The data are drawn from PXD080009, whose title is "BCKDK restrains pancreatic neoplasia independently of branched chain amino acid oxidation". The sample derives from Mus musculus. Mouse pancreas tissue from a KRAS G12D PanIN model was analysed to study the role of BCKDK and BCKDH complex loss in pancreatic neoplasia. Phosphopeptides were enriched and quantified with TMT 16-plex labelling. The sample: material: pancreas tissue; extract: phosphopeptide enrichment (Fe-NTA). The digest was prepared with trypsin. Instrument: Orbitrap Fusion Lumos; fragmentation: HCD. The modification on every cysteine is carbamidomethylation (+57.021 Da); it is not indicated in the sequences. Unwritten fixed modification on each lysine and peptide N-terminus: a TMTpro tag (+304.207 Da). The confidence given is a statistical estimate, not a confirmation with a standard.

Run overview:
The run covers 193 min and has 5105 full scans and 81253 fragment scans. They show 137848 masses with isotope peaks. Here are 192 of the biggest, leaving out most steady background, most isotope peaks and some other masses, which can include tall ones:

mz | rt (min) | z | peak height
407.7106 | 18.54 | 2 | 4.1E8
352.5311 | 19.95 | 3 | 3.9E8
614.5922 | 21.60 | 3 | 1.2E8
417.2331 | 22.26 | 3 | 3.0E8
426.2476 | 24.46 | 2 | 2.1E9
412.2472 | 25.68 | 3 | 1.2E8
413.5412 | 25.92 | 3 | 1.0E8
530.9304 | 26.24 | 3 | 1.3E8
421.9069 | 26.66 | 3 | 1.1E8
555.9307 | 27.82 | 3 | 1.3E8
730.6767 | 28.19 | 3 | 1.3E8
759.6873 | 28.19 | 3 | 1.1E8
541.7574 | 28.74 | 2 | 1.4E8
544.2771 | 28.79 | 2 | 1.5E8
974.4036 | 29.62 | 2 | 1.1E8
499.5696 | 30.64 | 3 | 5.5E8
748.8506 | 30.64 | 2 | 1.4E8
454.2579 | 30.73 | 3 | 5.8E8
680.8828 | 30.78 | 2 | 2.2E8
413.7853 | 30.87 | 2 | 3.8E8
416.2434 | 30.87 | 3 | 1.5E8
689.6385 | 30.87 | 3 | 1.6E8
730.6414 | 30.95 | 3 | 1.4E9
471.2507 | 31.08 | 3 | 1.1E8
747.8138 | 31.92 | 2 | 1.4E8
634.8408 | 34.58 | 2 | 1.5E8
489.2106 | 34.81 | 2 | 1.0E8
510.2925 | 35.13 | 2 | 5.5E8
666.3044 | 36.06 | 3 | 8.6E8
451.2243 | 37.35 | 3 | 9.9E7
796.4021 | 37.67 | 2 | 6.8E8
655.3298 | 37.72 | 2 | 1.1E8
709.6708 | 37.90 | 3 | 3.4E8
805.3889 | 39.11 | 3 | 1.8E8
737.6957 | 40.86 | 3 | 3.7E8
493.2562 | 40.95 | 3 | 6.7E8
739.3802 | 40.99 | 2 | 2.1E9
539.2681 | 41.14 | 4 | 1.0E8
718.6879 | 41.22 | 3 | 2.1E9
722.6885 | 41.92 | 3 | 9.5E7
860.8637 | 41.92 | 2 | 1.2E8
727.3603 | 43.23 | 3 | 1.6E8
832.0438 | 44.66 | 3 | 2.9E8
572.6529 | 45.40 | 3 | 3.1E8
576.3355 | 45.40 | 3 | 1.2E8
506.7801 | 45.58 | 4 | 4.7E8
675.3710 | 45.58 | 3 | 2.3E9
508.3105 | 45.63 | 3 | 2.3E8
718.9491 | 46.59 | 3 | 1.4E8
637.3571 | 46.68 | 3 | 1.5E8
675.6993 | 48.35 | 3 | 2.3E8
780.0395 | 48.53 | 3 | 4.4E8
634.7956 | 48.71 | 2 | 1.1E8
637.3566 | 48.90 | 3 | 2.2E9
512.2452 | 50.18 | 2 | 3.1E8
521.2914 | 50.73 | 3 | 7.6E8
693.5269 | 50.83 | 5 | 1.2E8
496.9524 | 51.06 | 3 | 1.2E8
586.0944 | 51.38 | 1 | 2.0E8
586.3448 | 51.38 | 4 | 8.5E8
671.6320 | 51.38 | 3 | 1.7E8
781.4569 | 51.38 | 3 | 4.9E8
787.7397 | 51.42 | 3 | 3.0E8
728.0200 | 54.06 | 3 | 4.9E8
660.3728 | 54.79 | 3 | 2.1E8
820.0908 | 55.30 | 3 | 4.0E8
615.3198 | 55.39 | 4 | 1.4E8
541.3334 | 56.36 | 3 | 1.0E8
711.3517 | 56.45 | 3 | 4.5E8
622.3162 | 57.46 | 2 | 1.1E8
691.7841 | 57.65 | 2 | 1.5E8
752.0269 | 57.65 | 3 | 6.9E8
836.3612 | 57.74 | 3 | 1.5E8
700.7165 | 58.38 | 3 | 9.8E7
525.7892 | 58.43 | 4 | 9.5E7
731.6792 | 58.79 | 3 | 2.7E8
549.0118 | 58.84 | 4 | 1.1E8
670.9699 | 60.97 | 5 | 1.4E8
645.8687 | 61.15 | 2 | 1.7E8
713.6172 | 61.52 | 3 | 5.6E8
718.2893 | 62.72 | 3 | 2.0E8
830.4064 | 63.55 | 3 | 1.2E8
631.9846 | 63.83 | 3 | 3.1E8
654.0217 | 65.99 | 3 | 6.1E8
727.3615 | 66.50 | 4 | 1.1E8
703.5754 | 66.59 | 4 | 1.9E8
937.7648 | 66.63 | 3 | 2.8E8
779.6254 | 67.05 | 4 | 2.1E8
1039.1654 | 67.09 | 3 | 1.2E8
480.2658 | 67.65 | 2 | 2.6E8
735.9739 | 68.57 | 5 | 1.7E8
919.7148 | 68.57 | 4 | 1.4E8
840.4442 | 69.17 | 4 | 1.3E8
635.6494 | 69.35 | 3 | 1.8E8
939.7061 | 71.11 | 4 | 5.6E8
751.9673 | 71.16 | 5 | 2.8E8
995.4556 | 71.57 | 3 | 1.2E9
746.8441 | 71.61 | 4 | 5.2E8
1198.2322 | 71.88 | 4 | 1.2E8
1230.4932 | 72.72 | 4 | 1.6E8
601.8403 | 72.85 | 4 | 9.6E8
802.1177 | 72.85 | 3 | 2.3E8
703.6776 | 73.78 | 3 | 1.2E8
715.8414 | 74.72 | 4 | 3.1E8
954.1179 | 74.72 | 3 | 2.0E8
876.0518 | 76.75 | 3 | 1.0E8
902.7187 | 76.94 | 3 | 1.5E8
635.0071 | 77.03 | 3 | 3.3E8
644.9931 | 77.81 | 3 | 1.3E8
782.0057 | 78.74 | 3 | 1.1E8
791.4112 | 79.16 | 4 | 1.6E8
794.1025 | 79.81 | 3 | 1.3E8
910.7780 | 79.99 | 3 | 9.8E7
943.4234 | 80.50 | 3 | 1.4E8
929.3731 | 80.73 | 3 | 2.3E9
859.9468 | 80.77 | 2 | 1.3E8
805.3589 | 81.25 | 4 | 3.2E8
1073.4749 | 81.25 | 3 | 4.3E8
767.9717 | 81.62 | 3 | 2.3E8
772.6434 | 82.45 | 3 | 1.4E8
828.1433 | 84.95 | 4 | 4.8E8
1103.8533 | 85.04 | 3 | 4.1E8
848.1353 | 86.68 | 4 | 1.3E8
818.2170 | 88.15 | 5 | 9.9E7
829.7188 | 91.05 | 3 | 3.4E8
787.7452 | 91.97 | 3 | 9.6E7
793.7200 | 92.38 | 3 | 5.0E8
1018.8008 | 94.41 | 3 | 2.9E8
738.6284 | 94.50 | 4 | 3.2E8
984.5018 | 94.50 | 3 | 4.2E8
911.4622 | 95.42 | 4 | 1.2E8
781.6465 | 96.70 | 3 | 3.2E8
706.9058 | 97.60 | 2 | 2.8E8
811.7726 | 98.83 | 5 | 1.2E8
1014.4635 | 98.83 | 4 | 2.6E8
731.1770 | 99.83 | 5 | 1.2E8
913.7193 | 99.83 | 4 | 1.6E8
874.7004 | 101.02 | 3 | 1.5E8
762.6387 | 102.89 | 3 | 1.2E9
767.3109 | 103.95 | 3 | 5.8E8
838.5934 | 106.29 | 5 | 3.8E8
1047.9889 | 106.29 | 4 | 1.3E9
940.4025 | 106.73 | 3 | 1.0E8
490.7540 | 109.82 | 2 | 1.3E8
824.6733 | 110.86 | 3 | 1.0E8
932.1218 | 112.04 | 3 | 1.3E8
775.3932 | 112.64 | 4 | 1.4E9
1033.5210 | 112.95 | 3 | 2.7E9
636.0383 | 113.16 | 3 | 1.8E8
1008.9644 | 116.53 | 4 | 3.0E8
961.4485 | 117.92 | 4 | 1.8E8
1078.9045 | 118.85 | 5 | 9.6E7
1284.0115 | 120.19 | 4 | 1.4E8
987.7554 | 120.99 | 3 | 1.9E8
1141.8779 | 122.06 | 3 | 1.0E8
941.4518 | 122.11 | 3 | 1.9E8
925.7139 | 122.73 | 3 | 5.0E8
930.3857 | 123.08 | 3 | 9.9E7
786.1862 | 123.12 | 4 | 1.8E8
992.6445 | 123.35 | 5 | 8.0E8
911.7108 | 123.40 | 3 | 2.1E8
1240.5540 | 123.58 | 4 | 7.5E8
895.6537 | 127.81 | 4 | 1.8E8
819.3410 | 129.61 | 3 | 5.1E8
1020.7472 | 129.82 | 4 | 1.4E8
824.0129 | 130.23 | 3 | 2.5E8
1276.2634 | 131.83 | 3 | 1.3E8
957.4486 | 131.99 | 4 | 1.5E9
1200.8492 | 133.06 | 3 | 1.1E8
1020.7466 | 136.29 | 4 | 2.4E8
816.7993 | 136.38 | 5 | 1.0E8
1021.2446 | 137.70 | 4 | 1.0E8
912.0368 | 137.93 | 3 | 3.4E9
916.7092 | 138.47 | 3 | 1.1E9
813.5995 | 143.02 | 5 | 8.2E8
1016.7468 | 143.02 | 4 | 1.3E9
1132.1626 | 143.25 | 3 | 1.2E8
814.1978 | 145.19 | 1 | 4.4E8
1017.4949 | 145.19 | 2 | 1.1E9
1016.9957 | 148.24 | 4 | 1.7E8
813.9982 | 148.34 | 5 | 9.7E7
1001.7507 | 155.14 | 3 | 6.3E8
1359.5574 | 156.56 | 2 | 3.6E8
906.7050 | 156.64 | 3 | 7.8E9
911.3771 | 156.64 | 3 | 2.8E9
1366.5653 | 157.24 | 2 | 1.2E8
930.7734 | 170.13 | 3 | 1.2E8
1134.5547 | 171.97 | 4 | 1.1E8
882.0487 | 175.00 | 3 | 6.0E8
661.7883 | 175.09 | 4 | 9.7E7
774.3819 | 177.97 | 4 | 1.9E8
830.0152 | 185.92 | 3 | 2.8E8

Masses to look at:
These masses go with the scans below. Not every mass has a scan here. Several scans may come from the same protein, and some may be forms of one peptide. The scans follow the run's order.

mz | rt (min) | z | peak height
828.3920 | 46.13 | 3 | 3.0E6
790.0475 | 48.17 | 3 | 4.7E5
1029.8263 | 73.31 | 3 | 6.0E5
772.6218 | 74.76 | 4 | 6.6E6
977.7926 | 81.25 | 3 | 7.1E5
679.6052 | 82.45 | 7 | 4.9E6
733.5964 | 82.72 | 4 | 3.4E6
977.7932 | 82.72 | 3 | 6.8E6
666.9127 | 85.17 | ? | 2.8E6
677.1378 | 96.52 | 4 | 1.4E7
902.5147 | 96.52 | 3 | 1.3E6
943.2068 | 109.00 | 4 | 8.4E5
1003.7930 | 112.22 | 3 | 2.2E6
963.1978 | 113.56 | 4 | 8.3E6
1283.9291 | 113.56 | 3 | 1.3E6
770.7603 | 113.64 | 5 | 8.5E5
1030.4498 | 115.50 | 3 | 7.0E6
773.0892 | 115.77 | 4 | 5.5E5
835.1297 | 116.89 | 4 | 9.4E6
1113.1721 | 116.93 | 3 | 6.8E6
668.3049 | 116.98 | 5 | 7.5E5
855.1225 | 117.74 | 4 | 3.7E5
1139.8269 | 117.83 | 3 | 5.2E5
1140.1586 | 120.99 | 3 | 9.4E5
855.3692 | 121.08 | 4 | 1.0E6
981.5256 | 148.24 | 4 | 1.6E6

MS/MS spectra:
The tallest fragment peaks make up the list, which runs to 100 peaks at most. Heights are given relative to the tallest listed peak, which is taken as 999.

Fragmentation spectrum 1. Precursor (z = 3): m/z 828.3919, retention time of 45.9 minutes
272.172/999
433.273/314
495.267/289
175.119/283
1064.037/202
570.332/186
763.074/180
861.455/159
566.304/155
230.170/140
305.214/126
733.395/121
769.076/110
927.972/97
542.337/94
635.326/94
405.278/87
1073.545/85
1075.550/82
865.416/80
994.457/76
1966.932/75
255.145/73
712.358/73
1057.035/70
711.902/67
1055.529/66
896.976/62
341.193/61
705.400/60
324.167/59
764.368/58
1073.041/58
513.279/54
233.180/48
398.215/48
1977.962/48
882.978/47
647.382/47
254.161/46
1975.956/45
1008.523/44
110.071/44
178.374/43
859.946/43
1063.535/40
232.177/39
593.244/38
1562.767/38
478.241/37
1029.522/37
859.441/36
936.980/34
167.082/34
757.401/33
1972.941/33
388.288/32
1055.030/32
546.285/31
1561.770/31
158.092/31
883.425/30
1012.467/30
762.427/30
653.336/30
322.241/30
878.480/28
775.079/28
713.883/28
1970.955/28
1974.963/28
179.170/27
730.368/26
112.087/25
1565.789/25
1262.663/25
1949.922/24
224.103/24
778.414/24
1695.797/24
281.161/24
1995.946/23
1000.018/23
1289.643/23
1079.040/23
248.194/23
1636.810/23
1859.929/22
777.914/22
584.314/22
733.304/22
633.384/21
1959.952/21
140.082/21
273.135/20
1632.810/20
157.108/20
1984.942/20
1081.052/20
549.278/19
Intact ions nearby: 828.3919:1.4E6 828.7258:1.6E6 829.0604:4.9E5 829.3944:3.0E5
Assignment: QHYQKETES(+79.97)APGS(+79.97)PR (fairly high, 85%) or QHYQKET(+79.97)ESAPGS(+79.97)PR (very low, 15%)
Same sequence; the site is what is uncertain.
Peak annotations, taking the likeliest candidate:
175.119,y_1
272.172,y_2
593.244,y_5
433.273,b_1
570.332,b_2
733.395,b_3
861.455,b_4
647.382,b_5^2
711.902,b_6^2
762.427,b_7^2
157.108,y_1-H2O
158.092,y_1-NH3
254.161,y_2-H2O
255.145,y_2-NH3
341.193,y_3-H3PO4
398.215,y_4-H3PO4
495.267,y_5-H3PO4
566.304,y_6-H3PO4
733.304,y_7-H3PO4
896.976,b_10-H3PO4^2
1970.955,b_11-NH3
405.278,a_1
542.337,a_2
705.400,a_3
110.071,immonium H
112.087,immonium R-NH3
305.214,intact tag

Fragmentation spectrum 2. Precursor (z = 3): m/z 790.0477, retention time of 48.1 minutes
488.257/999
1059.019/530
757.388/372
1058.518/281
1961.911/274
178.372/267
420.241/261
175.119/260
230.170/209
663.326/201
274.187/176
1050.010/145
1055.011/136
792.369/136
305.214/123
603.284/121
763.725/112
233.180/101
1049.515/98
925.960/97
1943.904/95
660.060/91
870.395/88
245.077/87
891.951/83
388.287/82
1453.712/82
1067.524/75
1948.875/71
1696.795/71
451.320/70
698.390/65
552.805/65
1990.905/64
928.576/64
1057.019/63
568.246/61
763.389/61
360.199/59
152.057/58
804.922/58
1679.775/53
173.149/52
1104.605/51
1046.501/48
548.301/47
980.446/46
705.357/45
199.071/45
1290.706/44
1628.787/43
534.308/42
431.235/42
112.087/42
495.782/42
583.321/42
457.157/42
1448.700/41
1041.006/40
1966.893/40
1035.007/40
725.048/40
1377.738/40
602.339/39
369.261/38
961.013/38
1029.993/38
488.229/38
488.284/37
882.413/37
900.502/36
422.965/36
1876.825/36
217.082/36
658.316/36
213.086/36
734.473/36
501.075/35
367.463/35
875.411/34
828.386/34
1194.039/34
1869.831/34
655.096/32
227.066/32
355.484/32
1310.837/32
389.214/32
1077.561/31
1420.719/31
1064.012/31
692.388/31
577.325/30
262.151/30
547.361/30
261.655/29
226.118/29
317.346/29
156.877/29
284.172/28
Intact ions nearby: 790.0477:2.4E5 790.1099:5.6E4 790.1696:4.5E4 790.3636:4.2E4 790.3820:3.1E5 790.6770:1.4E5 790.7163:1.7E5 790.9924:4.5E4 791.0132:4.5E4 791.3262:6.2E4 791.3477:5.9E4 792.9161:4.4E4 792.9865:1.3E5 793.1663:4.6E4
Assignment: DQDETSSVKS(+79.97)DGAGGAR (high, 99%)
Peak annotations:
175.119,y_1
360.199,y_4
431.235,y_5
488.257,y_6
603.284,y_7
1948.875,y_16
420.241,b_1
548.301,b_2
663.326,b_3
792.369,b_4
980.446,b_6
1104.605,y_9-H3PO4
552.805,y_9-H3PO4^2
602.339,y_10-H3PO4^2
1290.706,y_11-H3PO4
1377.738,y_12-H3PO4
925.960,y_16-H3PO4^2
875.411,b_5-H2O
891.951,b_11-H3PO4^2
757.388,p-H3PO4^3
112.087,immonium R-NH3
305.214,intact tag

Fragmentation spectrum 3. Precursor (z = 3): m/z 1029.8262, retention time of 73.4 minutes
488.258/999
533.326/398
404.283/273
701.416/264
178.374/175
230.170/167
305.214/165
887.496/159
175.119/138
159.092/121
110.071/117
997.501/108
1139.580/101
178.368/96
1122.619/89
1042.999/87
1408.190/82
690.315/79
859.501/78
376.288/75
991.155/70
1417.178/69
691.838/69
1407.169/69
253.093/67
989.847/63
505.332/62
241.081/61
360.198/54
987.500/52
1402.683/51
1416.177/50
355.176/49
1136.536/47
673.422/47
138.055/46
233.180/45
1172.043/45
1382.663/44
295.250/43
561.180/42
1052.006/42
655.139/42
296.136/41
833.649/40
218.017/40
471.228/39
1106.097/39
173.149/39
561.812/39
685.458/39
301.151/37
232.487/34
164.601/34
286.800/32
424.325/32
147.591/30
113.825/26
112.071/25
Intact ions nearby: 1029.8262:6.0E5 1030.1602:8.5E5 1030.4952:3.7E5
Assignment: VEPAWHDQDETS(+79.97)SVKSDGAGGAR (low, 40%) or VEPAWHDQDETSS(+79.97)VKSDGAGGAR (low, 40%) or VEPAWHDQDET(+79.97)SSVKSDGAGGAR (very low, 20%)
Same sequence; the site is what is uncertain.
Peak annotations, taking the likeliest candidate:
175.119,y_1
360.198,y_4
488.258,y_6
690.315,y_8
1122.619,y_9
561.812,y_9^2
404.283,b_1
533.326,b_2
701.416,b_4
887.496,b_5
1139.580,b_7
1382.663,b_9
691.838,b_9^2
471.228,y_6-NH3
1052.006,y_18-H3PO4^2
1408.190,b_22-H3PO4^2
376.288,a_1
505.332,a_2
673.422,a_4
859.501,a_5
253.093,internal HD
355.176,internal PAW
110.071,immonium H
159.092,immonium W
305.214,intact tag

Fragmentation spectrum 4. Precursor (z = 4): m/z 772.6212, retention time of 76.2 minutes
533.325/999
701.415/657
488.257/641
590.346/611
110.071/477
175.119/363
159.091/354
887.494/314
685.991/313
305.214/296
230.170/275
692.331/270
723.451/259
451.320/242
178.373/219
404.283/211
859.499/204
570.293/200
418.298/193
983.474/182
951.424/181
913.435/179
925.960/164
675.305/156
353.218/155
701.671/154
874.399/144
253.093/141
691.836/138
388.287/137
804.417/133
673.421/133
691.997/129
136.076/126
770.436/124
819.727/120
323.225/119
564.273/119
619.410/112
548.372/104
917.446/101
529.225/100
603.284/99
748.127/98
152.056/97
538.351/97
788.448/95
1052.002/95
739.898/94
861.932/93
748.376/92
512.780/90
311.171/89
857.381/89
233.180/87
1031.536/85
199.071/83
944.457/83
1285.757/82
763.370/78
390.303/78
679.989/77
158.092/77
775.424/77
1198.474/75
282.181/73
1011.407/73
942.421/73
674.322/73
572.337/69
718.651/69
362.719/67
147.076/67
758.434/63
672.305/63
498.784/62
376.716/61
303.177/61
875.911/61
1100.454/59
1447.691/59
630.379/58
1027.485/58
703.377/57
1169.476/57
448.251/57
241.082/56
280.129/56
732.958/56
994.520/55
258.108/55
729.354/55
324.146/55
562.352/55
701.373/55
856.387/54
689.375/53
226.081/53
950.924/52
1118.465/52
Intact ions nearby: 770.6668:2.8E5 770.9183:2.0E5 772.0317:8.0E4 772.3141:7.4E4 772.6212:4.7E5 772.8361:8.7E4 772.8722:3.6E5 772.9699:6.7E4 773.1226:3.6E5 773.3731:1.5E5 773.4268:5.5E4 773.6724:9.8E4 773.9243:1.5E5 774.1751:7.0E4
Relative to scan 2, the neutral mass is about 719.33 Da heavier. Recurring here: scan 2's y_1, y_6 and y_7.
Assignment: VEPAWHDQDETSSVKS(+79.97)DGAGGAR (low, 55%) or VEPAWHDQDETSS(+79.97)VKSDGAGGAR (very low, 20%) or VEPAWHDQDETS(+79.97)SVKSDGAGGAR (very low, 20%)
Same sequence; the site is what is uncertain.
Peak annotations, taking the likeliest candidate:
175.119,y_1
303.177,y_3
488.257,y_6
603.284,y_7
404.283,b_1
533.325,b_2
630.379,b_3
701.415,b_4
887.494,b_5
512.780,b_6^2
570.293,b_7^2
691.836,b_9^2
158.092,y_1-NH3
672.305,y_8-H3PO4
689.375,y_12-H3PO4^2
729.354,y_12-H2O^2
739.898,y_13-H3PO4^2
804.417,y_14-H3PO4^2
861.932,y_15-H3PO4^2
925.960,y_16-H3PO4^2
983.474,y_17-H3PO4^2
1052.002,y_18-H3PO4^2
673.421,a_4
859.499,a_5
748.127,p-H3PO4^4
253.093,internal HD
324.146,internal WH
619.410,internal SVK
110.071,immonium H
159.091,immonium W
305.214,intact tag
748.376,p-H3PO4^4 M+1

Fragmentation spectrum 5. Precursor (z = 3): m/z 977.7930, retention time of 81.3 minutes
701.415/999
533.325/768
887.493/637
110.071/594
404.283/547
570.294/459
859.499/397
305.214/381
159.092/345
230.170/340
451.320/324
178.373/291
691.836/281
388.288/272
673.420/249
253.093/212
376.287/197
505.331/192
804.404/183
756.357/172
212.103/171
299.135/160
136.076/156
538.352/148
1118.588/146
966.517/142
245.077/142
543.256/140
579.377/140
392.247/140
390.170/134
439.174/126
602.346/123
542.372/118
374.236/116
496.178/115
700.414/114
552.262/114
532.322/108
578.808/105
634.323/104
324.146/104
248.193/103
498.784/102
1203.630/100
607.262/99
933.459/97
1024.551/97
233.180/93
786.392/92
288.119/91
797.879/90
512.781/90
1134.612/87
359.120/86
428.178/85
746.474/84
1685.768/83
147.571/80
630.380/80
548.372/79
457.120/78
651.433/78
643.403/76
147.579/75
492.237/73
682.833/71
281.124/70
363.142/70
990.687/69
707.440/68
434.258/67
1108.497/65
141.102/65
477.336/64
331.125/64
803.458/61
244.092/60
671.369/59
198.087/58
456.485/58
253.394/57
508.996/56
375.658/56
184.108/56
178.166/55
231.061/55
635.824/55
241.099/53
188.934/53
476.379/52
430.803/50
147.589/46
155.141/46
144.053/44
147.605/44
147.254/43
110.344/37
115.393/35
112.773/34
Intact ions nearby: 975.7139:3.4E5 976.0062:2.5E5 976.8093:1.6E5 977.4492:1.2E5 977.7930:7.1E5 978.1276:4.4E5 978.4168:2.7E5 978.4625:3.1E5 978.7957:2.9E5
Assignment: VEPAWHDQDET(+79.97)SSVKSDGAGGA (low, 50%) or VEPAWHDQDETSS(+79.97)VKSDGAGGA (very low, 30%) or VEPAWHDQDETS(+79.97)SVKSDGAGGA (very low, 15%)
Same sequence; the site is what is uncertain.
Peak annotations, taking the likeliest candidate:
966.517,y_8
404.283,b_1
533.325,b_2
630.380,b_3
701.415,b_4
887.493,b_5
1024.551,b_6
512.781,b_6^2
570.294,b_7^2
634.323,b_8^2
691.836,b_9^2
756.357,b_10^2
1134.612,y_10-H2O
682.833,b_9-H2O^2
797.879,b_11-H3PO4^2
376.287,a_1
505.331,a_2
673.420,a_4
859.499,a_5
244.092,internal DQ
245.077,internal DE
253.093,internal HD
324.146,internal WH
331.125,internal SDGA
359.120,internal DQD
439.174,internal WHD
492.237,internal PAWH
496.178,internal HDQD
607.262,internal PAWHD
110.071,immonium H
159.092,immonium W
305.214,intact tag

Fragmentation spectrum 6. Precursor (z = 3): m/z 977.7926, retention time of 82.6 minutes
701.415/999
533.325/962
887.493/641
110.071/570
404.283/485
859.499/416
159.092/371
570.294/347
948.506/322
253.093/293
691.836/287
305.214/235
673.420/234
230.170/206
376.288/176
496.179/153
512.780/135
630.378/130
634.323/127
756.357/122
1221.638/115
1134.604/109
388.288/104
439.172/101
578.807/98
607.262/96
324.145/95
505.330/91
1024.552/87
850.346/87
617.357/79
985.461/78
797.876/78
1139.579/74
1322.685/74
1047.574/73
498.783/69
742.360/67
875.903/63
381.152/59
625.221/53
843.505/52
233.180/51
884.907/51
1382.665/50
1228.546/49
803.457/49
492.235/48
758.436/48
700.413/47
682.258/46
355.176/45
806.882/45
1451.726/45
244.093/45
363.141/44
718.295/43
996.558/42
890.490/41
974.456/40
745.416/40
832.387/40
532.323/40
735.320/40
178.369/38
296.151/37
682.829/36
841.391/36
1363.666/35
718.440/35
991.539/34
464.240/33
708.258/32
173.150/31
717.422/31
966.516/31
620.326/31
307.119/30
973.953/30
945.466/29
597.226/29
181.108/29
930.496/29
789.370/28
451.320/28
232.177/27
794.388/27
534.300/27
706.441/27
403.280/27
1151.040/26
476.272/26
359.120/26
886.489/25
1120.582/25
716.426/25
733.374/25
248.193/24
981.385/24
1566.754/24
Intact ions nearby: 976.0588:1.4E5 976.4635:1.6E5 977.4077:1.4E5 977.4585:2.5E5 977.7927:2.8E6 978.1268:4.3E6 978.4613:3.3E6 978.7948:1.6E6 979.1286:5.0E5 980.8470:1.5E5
Assignment: VEPAWHDQDETSSVKS(+79.97)DGAGGA (low, 60%) or VEPAWHDQDETS(+79.97)SVKSDGAGGA (very low, 20%) or VEPAWHDQDETSS(+79.97)VKSDGAGGA (very low, 10%) or VEPAWHDQDET(+79.97)SSVKSDGAGGA (very low, 5%)
Same sequence; the site is what is uncertain.
Peak annotations, taking the likeliest candidate:
404.283,b_1
533.325,b_2
630.378,b_3
701.415,b_4
887.493,b_5
1024.552,b_6
512.780,b_6^2
1139.579,b_7
570.294,b_7^2
634.323,b_8^2
1382.665,b_9
691.836,b_9^2
756.357,b_10^2
806.882,b_11^2
948.506,y_8-H3PO4
1047.574,y_9-H3PO4
1134.604,y_10-H3PO4
1221.638,y_11-H3PO4
1322.685,y_12-H3PO4
1451.726,y_13-H3PO4
1566.754,y_14-H3PO4
973.953,y_17-H3PO4^2
1151.040,y_20-H3PO4^2
682.829,b_9-H2O^2
797.876,b_11-H2O^2
841.391,b_12-H2O^2
884.907,b_13-H2O^2
376.288,a_1
505.330,a_2
673.420,a_4
859.499,a_5
996.558,a_6
244.093,internal DQ
253.093,internal HD
296.151,internal WH-CO
324.145,internal WH
355.176,internal PAW
359.120,internal DQD
381.152,internal HDQ
439.172,internal WHD
492.235,internal PAWH
496.179,internal HDQD
607.262,internal PAWHD
706.441,internal SSVK
735.320,internal PAWHDQ
110.071,immonium H
159.092,immonium W
305.214,intact tag
974.456,y_17-H3PO4^2 M+1

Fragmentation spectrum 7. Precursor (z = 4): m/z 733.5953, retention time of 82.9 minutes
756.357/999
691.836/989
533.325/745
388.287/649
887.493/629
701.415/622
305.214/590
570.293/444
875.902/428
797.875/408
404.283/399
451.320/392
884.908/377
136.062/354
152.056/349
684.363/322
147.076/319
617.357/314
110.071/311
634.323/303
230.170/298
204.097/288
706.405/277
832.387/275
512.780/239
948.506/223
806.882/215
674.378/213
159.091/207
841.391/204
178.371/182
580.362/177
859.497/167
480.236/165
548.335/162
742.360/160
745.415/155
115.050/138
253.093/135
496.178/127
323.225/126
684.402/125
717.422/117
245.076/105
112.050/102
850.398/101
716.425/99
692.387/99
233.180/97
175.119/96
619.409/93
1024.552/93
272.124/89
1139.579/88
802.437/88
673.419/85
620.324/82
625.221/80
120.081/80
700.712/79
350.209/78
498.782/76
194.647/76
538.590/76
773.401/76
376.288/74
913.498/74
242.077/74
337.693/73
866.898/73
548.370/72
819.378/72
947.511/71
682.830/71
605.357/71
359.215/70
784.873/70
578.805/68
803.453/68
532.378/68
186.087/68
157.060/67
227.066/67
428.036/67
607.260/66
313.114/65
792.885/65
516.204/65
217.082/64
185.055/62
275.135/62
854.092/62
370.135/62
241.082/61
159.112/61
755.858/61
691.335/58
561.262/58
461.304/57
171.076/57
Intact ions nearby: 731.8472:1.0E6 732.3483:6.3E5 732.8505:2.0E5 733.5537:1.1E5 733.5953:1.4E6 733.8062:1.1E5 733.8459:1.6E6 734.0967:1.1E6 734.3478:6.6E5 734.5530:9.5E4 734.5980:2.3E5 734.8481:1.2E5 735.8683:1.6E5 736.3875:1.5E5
Assignment: VEPAWHDQDETSSVKS(+79.97)DGAGGA (medium, 65%) or VEPAWHDQDETSS(+79.97)VKSDGAGGA (very low, 15%) or VEPAWHDQDETS(+79.97)SVKSDGAGGA (very low, 15%) or VEPAWHDQDET(+79.97)SSVKSDGAGGA (very low, 5%)
Same sequence; the site is what is uncertain.
Peak annotations, taking the likeliest candidate:
147.076,y_2
204.097,y_3
275.135,y_4
404.283,b_1
533.325,b_2
701.415,b_4
887.493,b_5
1024.552,b_6
512.780,b_6^2
1139.579,b_7
570.293,b_7^2
634.323,b_8^2
691.836,b_9^2
756.357,b_10^2
806.882,b_11^2
850.398,b_12^2
773.401,b_15^3
186.087,y_3-H2O
516.204,y_7-H3PO4
948.506,y_8-H3PO4
682.830,b_9-H2O^2
797.875,b_11-H2O^2
841.391,b_12-H2O^2
884.908,b_13-H2O^2
376.288,a_1
673.419,a_4
859.497,a_5
115.050,internal GG
217.082,internal DE-CO
227.066,internal DE-H2O
245.076,internal DE
253.093,internal HD
496.178,internal HDQD
532.378,internal VK
607.260,internal PAWHD
619.409,internal SVK
110.071,immonium H
159.091,immonium W
305.214,intact tag

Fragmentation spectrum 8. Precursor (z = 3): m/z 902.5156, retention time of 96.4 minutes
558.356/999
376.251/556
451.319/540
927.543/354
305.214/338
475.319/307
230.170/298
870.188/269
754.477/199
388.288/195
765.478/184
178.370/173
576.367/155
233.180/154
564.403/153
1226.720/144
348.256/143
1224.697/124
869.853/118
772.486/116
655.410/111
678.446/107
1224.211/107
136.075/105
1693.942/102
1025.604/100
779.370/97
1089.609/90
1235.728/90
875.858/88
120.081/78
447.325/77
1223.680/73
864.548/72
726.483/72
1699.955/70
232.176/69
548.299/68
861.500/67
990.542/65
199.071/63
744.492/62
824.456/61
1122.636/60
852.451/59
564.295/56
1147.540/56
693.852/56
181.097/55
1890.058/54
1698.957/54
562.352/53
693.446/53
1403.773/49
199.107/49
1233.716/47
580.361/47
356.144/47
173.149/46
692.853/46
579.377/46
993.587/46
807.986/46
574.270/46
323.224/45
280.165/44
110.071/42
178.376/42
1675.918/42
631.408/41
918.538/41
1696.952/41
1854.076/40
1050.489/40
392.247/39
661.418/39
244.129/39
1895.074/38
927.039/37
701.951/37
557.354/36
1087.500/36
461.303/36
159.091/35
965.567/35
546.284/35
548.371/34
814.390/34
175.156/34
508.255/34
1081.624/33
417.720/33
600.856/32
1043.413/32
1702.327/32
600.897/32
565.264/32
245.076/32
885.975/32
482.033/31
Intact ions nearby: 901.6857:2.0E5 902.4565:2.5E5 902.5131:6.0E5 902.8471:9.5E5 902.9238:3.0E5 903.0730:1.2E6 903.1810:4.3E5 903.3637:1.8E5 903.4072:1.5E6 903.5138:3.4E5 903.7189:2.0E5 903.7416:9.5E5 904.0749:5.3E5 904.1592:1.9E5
Assignment: AVT(+79.97)PVPTKTEEVSNLK (high, 99%)
Peak annotations:
451.319,y_1
564.403,y_2
678.446,y_3
765.478,y_4
864.548,y_5
993.587,y_6
1122.636,y_7
1223.680,y_8
1854.076,y_11
927.543,y_11^2
1025.604,y_13^2
376.251,b_1
475.319,b_2
852.451,b_5
661.418,y_3-NH3
918.538,y_11-H2O^2
558.356,b_3-H3PO4
655.410,b_4-H3PO4
754.477,b_5-H3PO4
807.986,b_10-H3PO4^2
965.567,b_13-H3PO4^2
348.256,a_1
447.325,a_2
824.456,a_5
869.853,p-H3PO4^3
181.097,internal PT-H2O
199.107,internal PT
631.408,internal PTK
861.500,internal PTKTE
990.542,internal PTKTEE
305.214,intact tag
870.188,p-H3PO4^3 M+1

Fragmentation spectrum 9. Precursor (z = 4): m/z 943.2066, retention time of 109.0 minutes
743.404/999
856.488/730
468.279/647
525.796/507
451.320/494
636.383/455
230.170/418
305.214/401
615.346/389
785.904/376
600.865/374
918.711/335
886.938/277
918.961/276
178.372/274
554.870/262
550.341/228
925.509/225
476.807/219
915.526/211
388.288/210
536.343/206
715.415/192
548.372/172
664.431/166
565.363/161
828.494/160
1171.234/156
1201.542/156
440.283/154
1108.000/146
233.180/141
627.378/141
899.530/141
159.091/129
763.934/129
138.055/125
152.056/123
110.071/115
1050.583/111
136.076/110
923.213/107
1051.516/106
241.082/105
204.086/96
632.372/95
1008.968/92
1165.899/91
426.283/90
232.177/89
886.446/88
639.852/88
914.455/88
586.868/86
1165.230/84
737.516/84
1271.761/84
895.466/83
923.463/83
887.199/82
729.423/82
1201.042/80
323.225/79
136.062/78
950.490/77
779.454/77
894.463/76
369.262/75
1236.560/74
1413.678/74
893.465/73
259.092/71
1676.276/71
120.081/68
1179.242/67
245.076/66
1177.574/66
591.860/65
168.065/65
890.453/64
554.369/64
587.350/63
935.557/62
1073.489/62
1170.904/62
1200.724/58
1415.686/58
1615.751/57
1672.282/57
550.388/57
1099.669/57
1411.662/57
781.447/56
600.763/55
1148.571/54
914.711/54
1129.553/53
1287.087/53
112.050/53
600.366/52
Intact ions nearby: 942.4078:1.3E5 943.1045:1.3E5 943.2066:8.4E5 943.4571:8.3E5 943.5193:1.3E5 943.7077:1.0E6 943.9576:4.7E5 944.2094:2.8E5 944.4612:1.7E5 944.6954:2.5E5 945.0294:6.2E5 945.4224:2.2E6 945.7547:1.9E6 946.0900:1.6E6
Assignment: KNTFTAWS(+79.97)EEDSDYEIDDRDVNK (high, 99%)
Peak annotations:
451.320,y_1
565.363,y_2
664.431,y_3
779.454,y_4
935.557,y_5
468.279,y_5^2
1050.583,y_6
525.796,y_6^2
639.852,y_8^2
785.904,y_10^2
886.938,y_12^2
1008.968,y_14^2
1073.489,y_15^2
737.516,b_1
369.262,b_1^2
426.283,b_2^2
476.807,b_3^2
1099.669,b_4
550.341,b_4^2
1200.724,b_5
600.865,b_5^2
1271.761,b_6
636.383,b_6^2
729.423,b_7^2
1108.000,y_16-H3PO4^2
1201.042,y_17-H3PO4^2
1236.560,y_18-H3PO4^2
1287.087,y_19-H3PO4^2
591.860,b_5-H2O^2
627.378,b_6-H2O^2
763.934,b_8-H3PO4^2
950.490,b_11-H3PO4^2
1051.516,b_13-H3PO4^2
918.711,p-H3PO4^4
241.082,internal EE-H2O
245.076,internal ED
259.092,internal EE
120.081,immonium F
136.076,immonium Y
159.091,immonium W
305.214,intact tag
918.961,p-H3PO4^4 M+1
1201.542,y_17-H3PO4^2 M+1

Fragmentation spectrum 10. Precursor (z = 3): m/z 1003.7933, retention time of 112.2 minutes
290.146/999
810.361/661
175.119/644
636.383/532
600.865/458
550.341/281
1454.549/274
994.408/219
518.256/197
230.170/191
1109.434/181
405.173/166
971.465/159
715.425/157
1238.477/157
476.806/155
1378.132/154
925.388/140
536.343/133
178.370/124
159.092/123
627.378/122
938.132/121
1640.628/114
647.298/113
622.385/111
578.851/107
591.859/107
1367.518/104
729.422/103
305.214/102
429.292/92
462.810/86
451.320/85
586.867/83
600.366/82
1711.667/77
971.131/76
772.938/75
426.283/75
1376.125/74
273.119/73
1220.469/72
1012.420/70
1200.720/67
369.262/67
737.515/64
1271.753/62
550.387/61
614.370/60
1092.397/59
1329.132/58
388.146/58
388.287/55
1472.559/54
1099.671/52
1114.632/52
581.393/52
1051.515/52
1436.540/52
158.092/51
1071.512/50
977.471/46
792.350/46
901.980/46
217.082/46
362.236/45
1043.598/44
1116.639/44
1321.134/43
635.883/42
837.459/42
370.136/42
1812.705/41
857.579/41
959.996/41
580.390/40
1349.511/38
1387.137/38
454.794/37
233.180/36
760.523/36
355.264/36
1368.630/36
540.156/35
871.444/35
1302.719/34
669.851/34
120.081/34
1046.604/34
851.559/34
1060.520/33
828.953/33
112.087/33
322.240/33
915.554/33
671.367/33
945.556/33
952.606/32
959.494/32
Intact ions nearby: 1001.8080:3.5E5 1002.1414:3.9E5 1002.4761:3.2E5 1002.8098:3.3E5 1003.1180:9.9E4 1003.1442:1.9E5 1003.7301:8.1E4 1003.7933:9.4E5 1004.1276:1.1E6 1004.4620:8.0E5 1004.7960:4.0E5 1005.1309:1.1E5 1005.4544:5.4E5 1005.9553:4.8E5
Relative to scan 9, this peptide measures about 760.44 Da lighter. Recurring here: scan 9's b_3^2, b_4, b_4^2, b_5, b_5^2, b_6, b_6^2 and b_7^2. Moved by the same mass: that scan's y_5 to 175.119 (y_1 here), y_6 to 290.146 (y_2 here).
Assignment: KNTFTAWSEEDS(+79.97)DYEIDDR (high, 99%)
Peak annotations:
175.119,y_1
290.146,y_2
405.173,y_3
518.256,y_4
647.298,y_5
810.361,y_6
925.388,y_7
737.515,b_1
369.262,b_1^2
851.559,b_2
426.283,b_2^2
952.606,b_3
476.806,b_3^2
1099.671,b_4
550.341,b_4^2
1200.720,b_5
600.865,b_5^2
1271.753,b_6
636.383,b_6^2
729.422,b_7^2
772.938,b_8^2
837.459,b_9^2
901.980,b_10^2
959.494,b_11^2
158.092,y_1-NH3
273.119,y_2-NH3
388.146,y_3-NH3
792.350,y_6-H2O
994.408,y_8-H3PO4
1109.434,y_9-H3PO4
1238.477,y_10-H3PO4
1367.518,y_11-H3PO4
1454.549,y_12-H3PO4
1640.628,y_13-H3PO4
1711.667,y_14-H3PO4
1812.705,y_15-H3PO4
591.859,b_5-H2O^2
627.378,b_6-H2O^2
828.953,b_9-NH3^2
1051.515,b_13-H3PO4^2
971.131,p-H3PO4^3
217.082,internal SE
112.087,immonium R-NH3
120.081,immonium F
159.092,immonium W
305.214,intact tag
959.996,b_11^2 M+1
971.465,p-H3PO4^3 M+1

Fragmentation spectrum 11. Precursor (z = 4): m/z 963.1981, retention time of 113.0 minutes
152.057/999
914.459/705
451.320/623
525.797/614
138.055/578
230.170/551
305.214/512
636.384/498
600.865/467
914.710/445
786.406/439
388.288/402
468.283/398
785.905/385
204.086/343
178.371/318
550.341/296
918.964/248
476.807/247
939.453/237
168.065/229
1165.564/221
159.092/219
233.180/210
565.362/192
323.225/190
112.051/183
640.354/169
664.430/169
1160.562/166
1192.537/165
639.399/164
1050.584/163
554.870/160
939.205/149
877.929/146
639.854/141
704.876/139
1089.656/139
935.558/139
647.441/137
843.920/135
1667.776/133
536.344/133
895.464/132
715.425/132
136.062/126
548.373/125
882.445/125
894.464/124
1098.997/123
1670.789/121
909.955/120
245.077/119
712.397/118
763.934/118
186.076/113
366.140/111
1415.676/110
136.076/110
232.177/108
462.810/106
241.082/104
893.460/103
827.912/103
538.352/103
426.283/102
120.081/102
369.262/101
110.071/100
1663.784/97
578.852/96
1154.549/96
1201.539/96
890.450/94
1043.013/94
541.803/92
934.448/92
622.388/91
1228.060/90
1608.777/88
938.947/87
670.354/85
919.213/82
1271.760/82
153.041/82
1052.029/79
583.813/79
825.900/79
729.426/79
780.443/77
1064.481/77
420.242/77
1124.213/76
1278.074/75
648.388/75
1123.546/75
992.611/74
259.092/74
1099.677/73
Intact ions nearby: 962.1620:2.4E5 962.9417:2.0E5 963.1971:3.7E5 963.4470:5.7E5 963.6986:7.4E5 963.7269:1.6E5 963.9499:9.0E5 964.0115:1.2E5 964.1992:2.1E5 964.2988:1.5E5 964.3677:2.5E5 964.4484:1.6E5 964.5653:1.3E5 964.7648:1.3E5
Compared with scan 9, the neutral mass is about 79.97 Da heavier. Shared peaks include that scan's y_2, y_3, y_5, y_5^2, y_6, y_6^2, y_8^2 and y_10^2.
Assignment: KNTFTAWS(+79.97)EEDS(+79.97)DYEIDDRDVNK (high, 99%)
Peak annotations:
451.320,y_1
565.362,y_2
664.430,y_3
935.558,y_5
468.283,y_5^2
1050.584,y_6
525.797,y_6^2
639.854,y_8^2
785.905,y_10^2
369.262,b_1^2
426.283,b_2^2
476.807,b_3^2
1099.677,b_4
550.341,b_4^2
600.865,b_5^2
1271.760,b_6
636.384,b_6^2
729.426,b_7^2
877.929,y_12-H3PO4^2
1064.481,y_15-H3PO4^2
763.934,b_8-H3PO4^2
120.081,immonium F
136.076,immonium Y
159.092,immonium W
305.214,intact tag
640.354,y_8^2 M+1
786.406,y_10^2 M+1

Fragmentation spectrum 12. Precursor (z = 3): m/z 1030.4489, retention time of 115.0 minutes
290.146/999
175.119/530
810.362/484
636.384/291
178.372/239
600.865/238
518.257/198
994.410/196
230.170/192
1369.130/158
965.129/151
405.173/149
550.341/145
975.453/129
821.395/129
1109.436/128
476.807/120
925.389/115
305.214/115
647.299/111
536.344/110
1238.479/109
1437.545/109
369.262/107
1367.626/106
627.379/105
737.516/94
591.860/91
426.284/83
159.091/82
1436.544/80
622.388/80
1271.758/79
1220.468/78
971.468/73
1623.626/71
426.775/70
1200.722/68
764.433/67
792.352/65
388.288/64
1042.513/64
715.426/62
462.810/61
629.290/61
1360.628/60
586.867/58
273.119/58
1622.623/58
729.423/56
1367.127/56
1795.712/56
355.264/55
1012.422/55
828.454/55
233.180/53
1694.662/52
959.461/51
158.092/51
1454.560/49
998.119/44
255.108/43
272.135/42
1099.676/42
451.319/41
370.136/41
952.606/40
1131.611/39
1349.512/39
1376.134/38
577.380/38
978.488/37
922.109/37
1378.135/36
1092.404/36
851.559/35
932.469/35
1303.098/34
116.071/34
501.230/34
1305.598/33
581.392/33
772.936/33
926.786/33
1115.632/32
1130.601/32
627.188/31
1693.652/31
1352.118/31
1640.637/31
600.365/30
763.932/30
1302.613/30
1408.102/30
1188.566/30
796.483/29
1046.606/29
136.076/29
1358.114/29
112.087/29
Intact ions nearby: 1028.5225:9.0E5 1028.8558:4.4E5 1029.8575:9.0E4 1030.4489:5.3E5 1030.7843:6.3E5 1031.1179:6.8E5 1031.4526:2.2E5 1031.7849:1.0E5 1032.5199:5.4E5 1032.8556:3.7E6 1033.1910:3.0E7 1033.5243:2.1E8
Against scan 10, the neutral mass is about 79.97 Da heavier. Recurring here: that scan's b_7^2, y_1, y_2, y_3, y_4, y_5, y_6 and y_7.
Assignment: KNTFTAWS(+79.97)EEDS(+79.97)DYEIDDR (high, 99%)
Peak annotations:
175.119,y_1
290.146,y_2
405.173,y_3
518.257,y_4
647.299,y_5
810.362,y_6
925.389,y_7
737.516,b_1
369.262,b_1^2
851.559,b_2
426.284,b_2^2
952.606,b_3
476.807,b_3^2
1099.676,b_4
550.341,b_4^2
1200.722,b_5
600.865,b_5^2
1271.758,b_6
636.384,b_6^2
729.423,b_7^2
158.092,y_1-NH3
272.135,y_2-H2O
273.119,y_2-NH3
501.230,y_4-NH3
629.290,y_5-H2O
792.352,y_6-H2O
994.410,y_8-H3PO4
1109.436,y_9-H3PO4
1238.479,y_10-H3PO4
591.860,b_5-H2O^2
627.379,b_6-H2O^2
763.932,b_8-H3PO4^2
828.454,b_9-H3PO4^2
112.087,immonium R-NH3
136.076,immonium Y
159.091,immonium W
305.214,intact tag

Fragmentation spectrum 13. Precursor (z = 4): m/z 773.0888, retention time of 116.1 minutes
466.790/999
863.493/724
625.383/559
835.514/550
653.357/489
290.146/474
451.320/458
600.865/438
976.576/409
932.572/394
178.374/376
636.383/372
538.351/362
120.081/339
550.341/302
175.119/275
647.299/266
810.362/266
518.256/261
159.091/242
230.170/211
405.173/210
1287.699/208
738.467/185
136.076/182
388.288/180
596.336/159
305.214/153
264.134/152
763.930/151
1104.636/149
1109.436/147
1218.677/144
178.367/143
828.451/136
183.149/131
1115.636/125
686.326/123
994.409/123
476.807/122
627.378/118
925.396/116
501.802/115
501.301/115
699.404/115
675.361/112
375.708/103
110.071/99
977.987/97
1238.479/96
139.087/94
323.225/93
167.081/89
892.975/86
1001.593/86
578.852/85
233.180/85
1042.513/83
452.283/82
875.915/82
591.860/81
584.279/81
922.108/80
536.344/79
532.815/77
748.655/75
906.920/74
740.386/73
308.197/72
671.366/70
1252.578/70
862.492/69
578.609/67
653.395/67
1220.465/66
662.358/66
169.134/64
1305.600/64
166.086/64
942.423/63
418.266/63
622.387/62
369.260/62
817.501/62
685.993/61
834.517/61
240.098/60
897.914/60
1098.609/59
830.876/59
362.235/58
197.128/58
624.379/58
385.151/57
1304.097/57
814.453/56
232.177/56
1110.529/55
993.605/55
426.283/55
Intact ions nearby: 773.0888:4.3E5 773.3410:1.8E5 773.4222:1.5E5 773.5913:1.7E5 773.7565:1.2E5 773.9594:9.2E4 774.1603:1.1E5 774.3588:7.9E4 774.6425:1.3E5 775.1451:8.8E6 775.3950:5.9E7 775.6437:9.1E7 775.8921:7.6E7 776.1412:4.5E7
The same neutral mass as scan 12, at another charge. The peaks in common include that scan's b_6^2, y_1, y_2, y_3, y_4, y_5, y_6 and y_7.
Assignment: KNTFTAWS(+79.97)EEDS(+79.97)DYEIDDR (fairly high, 90%) or KNTFT(+79.97)AWSEEDS(+79.97)DYEIDDR (very low, 10%)
Same sequence; the site is what is uncertain.
Peak annotations, taking the likeliest candidate:
175.119,y_1
290.146,y_2
405.173,y_3
518.256,y_4
647.299,y_5
810.362,y_6
925.396,y_7
369.260,b_1^2
426.283,b_2^2
476.807,b_3^2
550.341,b_4^2
600.865,b_5^2
636.383,b_6^2
994.409,y_8-H3PO4
1109.436,y_9-H3PO4
1238.479,y_10-H3PO4
591.860,b_5-H2O^2
627.378,b_6-H2O^2
763.930,b_8-H3PO4^2
828.451,b_9-H3PO4^2
892.975,b_10-H3PO4^2
120.081,immonium F
136.076,immonium Y
159.091,immonium W
305.214,intact tag

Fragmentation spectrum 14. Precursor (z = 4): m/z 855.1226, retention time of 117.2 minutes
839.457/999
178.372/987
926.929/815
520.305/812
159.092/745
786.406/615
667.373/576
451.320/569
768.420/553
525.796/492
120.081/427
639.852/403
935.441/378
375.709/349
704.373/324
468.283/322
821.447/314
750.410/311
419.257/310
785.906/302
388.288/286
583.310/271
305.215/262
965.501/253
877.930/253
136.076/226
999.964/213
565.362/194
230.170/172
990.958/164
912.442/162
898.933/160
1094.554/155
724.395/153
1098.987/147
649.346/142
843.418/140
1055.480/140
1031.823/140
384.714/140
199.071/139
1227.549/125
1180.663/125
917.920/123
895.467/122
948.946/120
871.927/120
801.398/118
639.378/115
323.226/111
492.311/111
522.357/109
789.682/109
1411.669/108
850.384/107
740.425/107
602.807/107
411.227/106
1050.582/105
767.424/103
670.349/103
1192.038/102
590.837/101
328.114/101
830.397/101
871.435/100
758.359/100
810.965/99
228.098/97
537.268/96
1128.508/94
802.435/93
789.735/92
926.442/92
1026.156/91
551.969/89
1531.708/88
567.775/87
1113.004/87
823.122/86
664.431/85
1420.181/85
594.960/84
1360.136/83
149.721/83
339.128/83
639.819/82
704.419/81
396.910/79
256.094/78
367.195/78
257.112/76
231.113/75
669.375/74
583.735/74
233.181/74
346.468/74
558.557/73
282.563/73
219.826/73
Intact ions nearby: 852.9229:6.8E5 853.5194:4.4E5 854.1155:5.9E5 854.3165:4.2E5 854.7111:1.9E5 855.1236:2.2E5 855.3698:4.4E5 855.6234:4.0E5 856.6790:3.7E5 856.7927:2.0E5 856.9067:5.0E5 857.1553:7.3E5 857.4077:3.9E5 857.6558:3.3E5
Compared with scan 9, this peptide measures about 352.34 Da lighter. Recurring here: scan 9's y_1, y_2, y_3, y_5^2, y_6, y_6^2, y_8^2 and y_10^2.
Assignment: NTFTAWS(+79.97)EEDS(+79.97)DYEIDDRDVNK (high, 99%)
Peak annotations:
451.320,y_1
565.362,y_2
664.431,y_3
468.283,y_5^2
1050.582,y_6
525.796,y_6^2
583.310,y_7^2
639.852,y_8^2
704.373,y_9^2
785.906,y_10^2
843.418,y_11^2
419.257,b_1
520.305,b_2
667.373,b_3
768.420,b_4
839.457,b_5
877.930,y_12-H3PO4^2
917.920,y_12-H2O^2
935.441,y_13-H3PO4^2
999.964,y_14-H3PO4^2
750.410,b_4-H2O
821.447,b_5-H2O
1094.554,b_7-H3PO4
492.311,a_2
639.378,a_3
740.425,a_4
120.081,immonium F
136.076,immonium Y
159.092,immonium W
305.215,intact tag

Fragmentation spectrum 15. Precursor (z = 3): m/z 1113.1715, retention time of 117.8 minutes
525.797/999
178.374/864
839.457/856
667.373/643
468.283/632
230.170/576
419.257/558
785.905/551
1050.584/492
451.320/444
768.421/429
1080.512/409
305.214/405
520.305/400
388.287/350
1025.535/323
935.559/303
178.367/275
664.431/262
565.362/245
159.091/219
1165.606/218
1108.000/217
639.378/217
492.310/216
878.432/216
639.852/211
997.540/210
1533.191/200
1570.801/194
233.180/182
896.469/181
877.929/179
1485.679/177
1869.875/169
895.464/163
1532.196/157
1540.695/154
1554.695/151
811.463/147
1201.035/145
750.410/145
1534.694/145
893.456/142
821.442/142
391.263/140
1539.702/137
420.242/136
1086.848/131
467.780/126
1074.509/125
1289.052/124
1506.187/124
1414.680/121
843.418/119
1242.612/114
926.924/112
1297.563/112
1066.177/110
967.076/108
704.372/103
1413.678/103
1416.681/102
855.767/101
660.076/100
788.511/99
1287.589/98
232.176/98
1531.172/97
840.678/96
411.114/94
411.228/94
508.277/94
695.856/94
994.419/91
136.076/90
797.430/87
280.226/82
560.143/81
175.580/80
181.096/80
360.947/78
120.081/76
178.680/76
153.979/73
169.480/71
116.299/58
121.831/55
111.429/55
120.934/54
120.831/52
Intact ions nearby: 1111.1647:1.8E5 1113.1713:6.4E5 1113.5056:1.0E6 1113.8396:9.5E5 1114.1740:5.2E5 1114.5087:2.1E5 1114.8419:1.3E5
Relative to scan 14, the neutral mass is about 79.97 Da lighter. Shared peaks include that scan's y_3, y_5^2, y_6, y_6^2, y_8^2, y_9^2, y_10^2 and y_11^2.
Assignment: NTFTAWSEEDS(+79.97)DYEIDDRDVNK (high, 99%)
Peak annotations:
451.320,y_1
565.362,y_2
664.431,y_3
935.559,y_5
468.283,y_5^2
1050.584,y_6
525.797,y_6^2
1165.606,y_7
639.852,y_8^2
704.372,y_9^2
1570.801,y_10
785.905,y_10^2
843.418,y_11^2
926.924,y_12^2
419.257,b_1
520.305,b_2
667.373,b_3
768.421,b_4
839.457,b_5
1025.535,b_6
1485.679,b_10
695.856,y_9-NH3^2
877.929,y_12-H3PO4^2
1869.875,y_13-H3PO4
1108.000,y_16-H3PO4^2
1201.035,y_17-H3PO4^2
750.410,b_4-H2O
821.442,b_5-H2O
1554.695,b_11-H3PO4
391.263,a_1
492.310,a_2
639.378,a_3
811.463,a_5
997.540,a_6
1080.512,p-H3PO4^3
120.081,immonium F
136.076,immonium Y
159.091,immonium W
305.214,intact tag
878.432,y_12-H3PO4^2 M+1

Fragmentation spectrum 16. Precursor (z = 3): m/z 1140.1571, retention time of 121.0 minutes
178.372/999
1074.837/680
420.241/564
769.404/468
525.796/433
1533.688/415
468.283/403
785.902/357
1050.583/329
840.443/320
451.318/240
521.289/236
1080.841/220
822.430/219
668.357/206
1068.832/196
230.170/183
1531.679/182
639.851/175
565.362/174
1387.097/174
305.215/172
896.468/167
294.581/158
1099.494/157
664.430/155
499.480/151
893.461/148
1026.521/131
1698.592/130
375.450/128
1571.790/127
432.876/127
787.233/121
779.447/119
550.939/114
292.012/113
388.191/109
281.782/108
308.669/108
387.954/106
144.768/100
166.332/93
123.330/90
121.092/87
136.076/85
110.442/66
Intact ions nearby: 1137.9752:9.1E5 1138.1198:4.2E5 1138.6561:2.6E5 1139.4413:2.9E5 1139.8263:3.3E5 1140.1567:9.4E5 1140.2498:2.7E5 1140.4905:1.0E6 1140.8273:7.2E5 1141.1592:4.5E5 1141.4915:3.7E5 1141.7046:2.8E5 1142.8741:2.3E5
Relative to scan 14, this peptide measures about 0.99 Da heavier. Recurring here: scan 14's y_1, y_2, y_3, y_5^2, y_6, y_6^2, y_8^2 and y_10^2. Moved by the same mass: that scan's b_1 to 420.241.
Assignment: N(+0.98)T(+79.97)FT(+79.97)AWSEEDSDYEIDDRDVNK (fairly high, 85%)
Peak annotations:
451.318,y_1
565.362,y_2
664.430,y_3
468.283,y_5^2
1050.583,y_6
525.796,y_6^2
639.851,y_8^2
785.902,y_10^2
420.241,b_1
136.076,immonium Y
305.215,intact tag

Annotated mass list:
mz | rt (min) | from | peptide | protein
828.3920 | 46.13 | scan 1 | QHYQKETES(+79.97)APGS(+79.97)PR (site uncertain) | Larp1
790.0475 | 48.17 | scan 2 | DQDETSSVKS(+79.97)DGAGGAR | Larp1
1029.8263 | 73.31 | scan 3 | VEPAWHDQDETS(+79.97)SVKSDGAGGAR (site uncertain) | Larp1
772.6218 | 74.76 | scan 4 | VEPAWHDQDETSSVKS(+79.97)DGAGGAR (site uncertain) | Larp1
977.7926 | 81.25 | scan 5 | VEPAWHDQDET(+79.97)SSVKSDGAGGA (site uncertain) | Larp1
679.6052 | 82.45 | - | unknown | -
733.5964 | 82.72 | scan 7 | VEPAWHDQDETSSVKS(+79.97)DGAGGA (site uncertain) | Larp1
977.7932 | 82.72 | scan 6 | VEPAWHDQDETSSVKS(+79.97)DGAGGA (site uncertain) | Larp1
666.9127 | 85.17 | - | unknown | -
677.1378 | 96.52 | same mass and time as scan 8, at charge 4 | AVT(+79.97)PVPTKTEEVSNLK | Larp1
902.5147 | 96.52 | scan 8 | AVT(+79.97)PVPTKTEEVSNLK | Larp1
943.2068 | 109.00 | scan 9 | KNTFTAWS(+79.97)EEDSDYEIDDRDVNK | Larp1
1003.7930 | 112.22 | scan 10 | KNTFTAWSEEDS(+79.97)DYEIDDR | Larp1
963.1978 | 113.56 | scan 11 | KNTFTAWS(+79.97)EEDS(+79.97)DYEIDDRDVNK | Larp1
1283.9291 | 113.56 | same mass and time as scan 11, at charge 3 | KNTFTAWS(+79.97)EEDS(+79.97)DYEIDDRDVNK | Larp1
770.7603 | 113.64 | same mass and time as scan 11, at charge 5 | KNTFTAWS(+79.97)EEDS(+79.97)DYEIDDRDVNK | Larp1
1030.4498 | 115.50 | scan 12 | KNTFTAWS(+79.97)EEDS(+79.97)DYEIDDR | Larp1
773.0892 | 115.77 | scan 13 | KNTFTAWS(+79.97)EEDS(+79.97)DYEIDDR (site uncertain) | Larp1
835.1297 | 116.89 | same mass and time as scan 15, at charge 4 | NTFTAWSEEDS(+79.97)DYEIDDRDVNK | Larp1
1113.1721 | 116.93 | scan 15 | NTFTAWSEEDS(+79.97)DYEIDDRDVNK | Larp1
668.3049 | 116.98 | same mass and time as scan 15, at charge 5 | NTFTAWSEEDS(+79.97)DYEIDDRDVNK | Larp1
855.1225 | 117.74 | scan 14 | NTFTAWS(+79.97)EEDS(+79.97)DYEIDDRDVNK | Larp1
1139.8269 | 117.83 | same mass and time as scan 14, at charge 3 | NTFTAWS(+79.97)EEDS(+79.97)DYEIDDRDVNK | Larp1
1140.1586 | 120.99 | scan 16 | N(+0.98)T(+79.97)FT(+79.97)AWSEEDSDYEIDDRDVNK | Larp1
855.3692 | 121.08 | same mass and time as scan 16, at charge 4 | N(+0.98)T(+79.97)FT(+79.97)AWSEEDSDYEIDDRDVNK | Larp1
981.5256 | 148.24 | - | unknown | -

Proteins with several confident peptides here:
- Scans 1, 2, 3, 4, 5, 6, 7, 8, 9, 10, 11, 12, 13, 14, 15 and 16: 8 peptides of La-related protein 1 (Larp1, Q6ZQ58). These scans cover residues 287-309, 486-516 and 597-619 of its 1072 residues.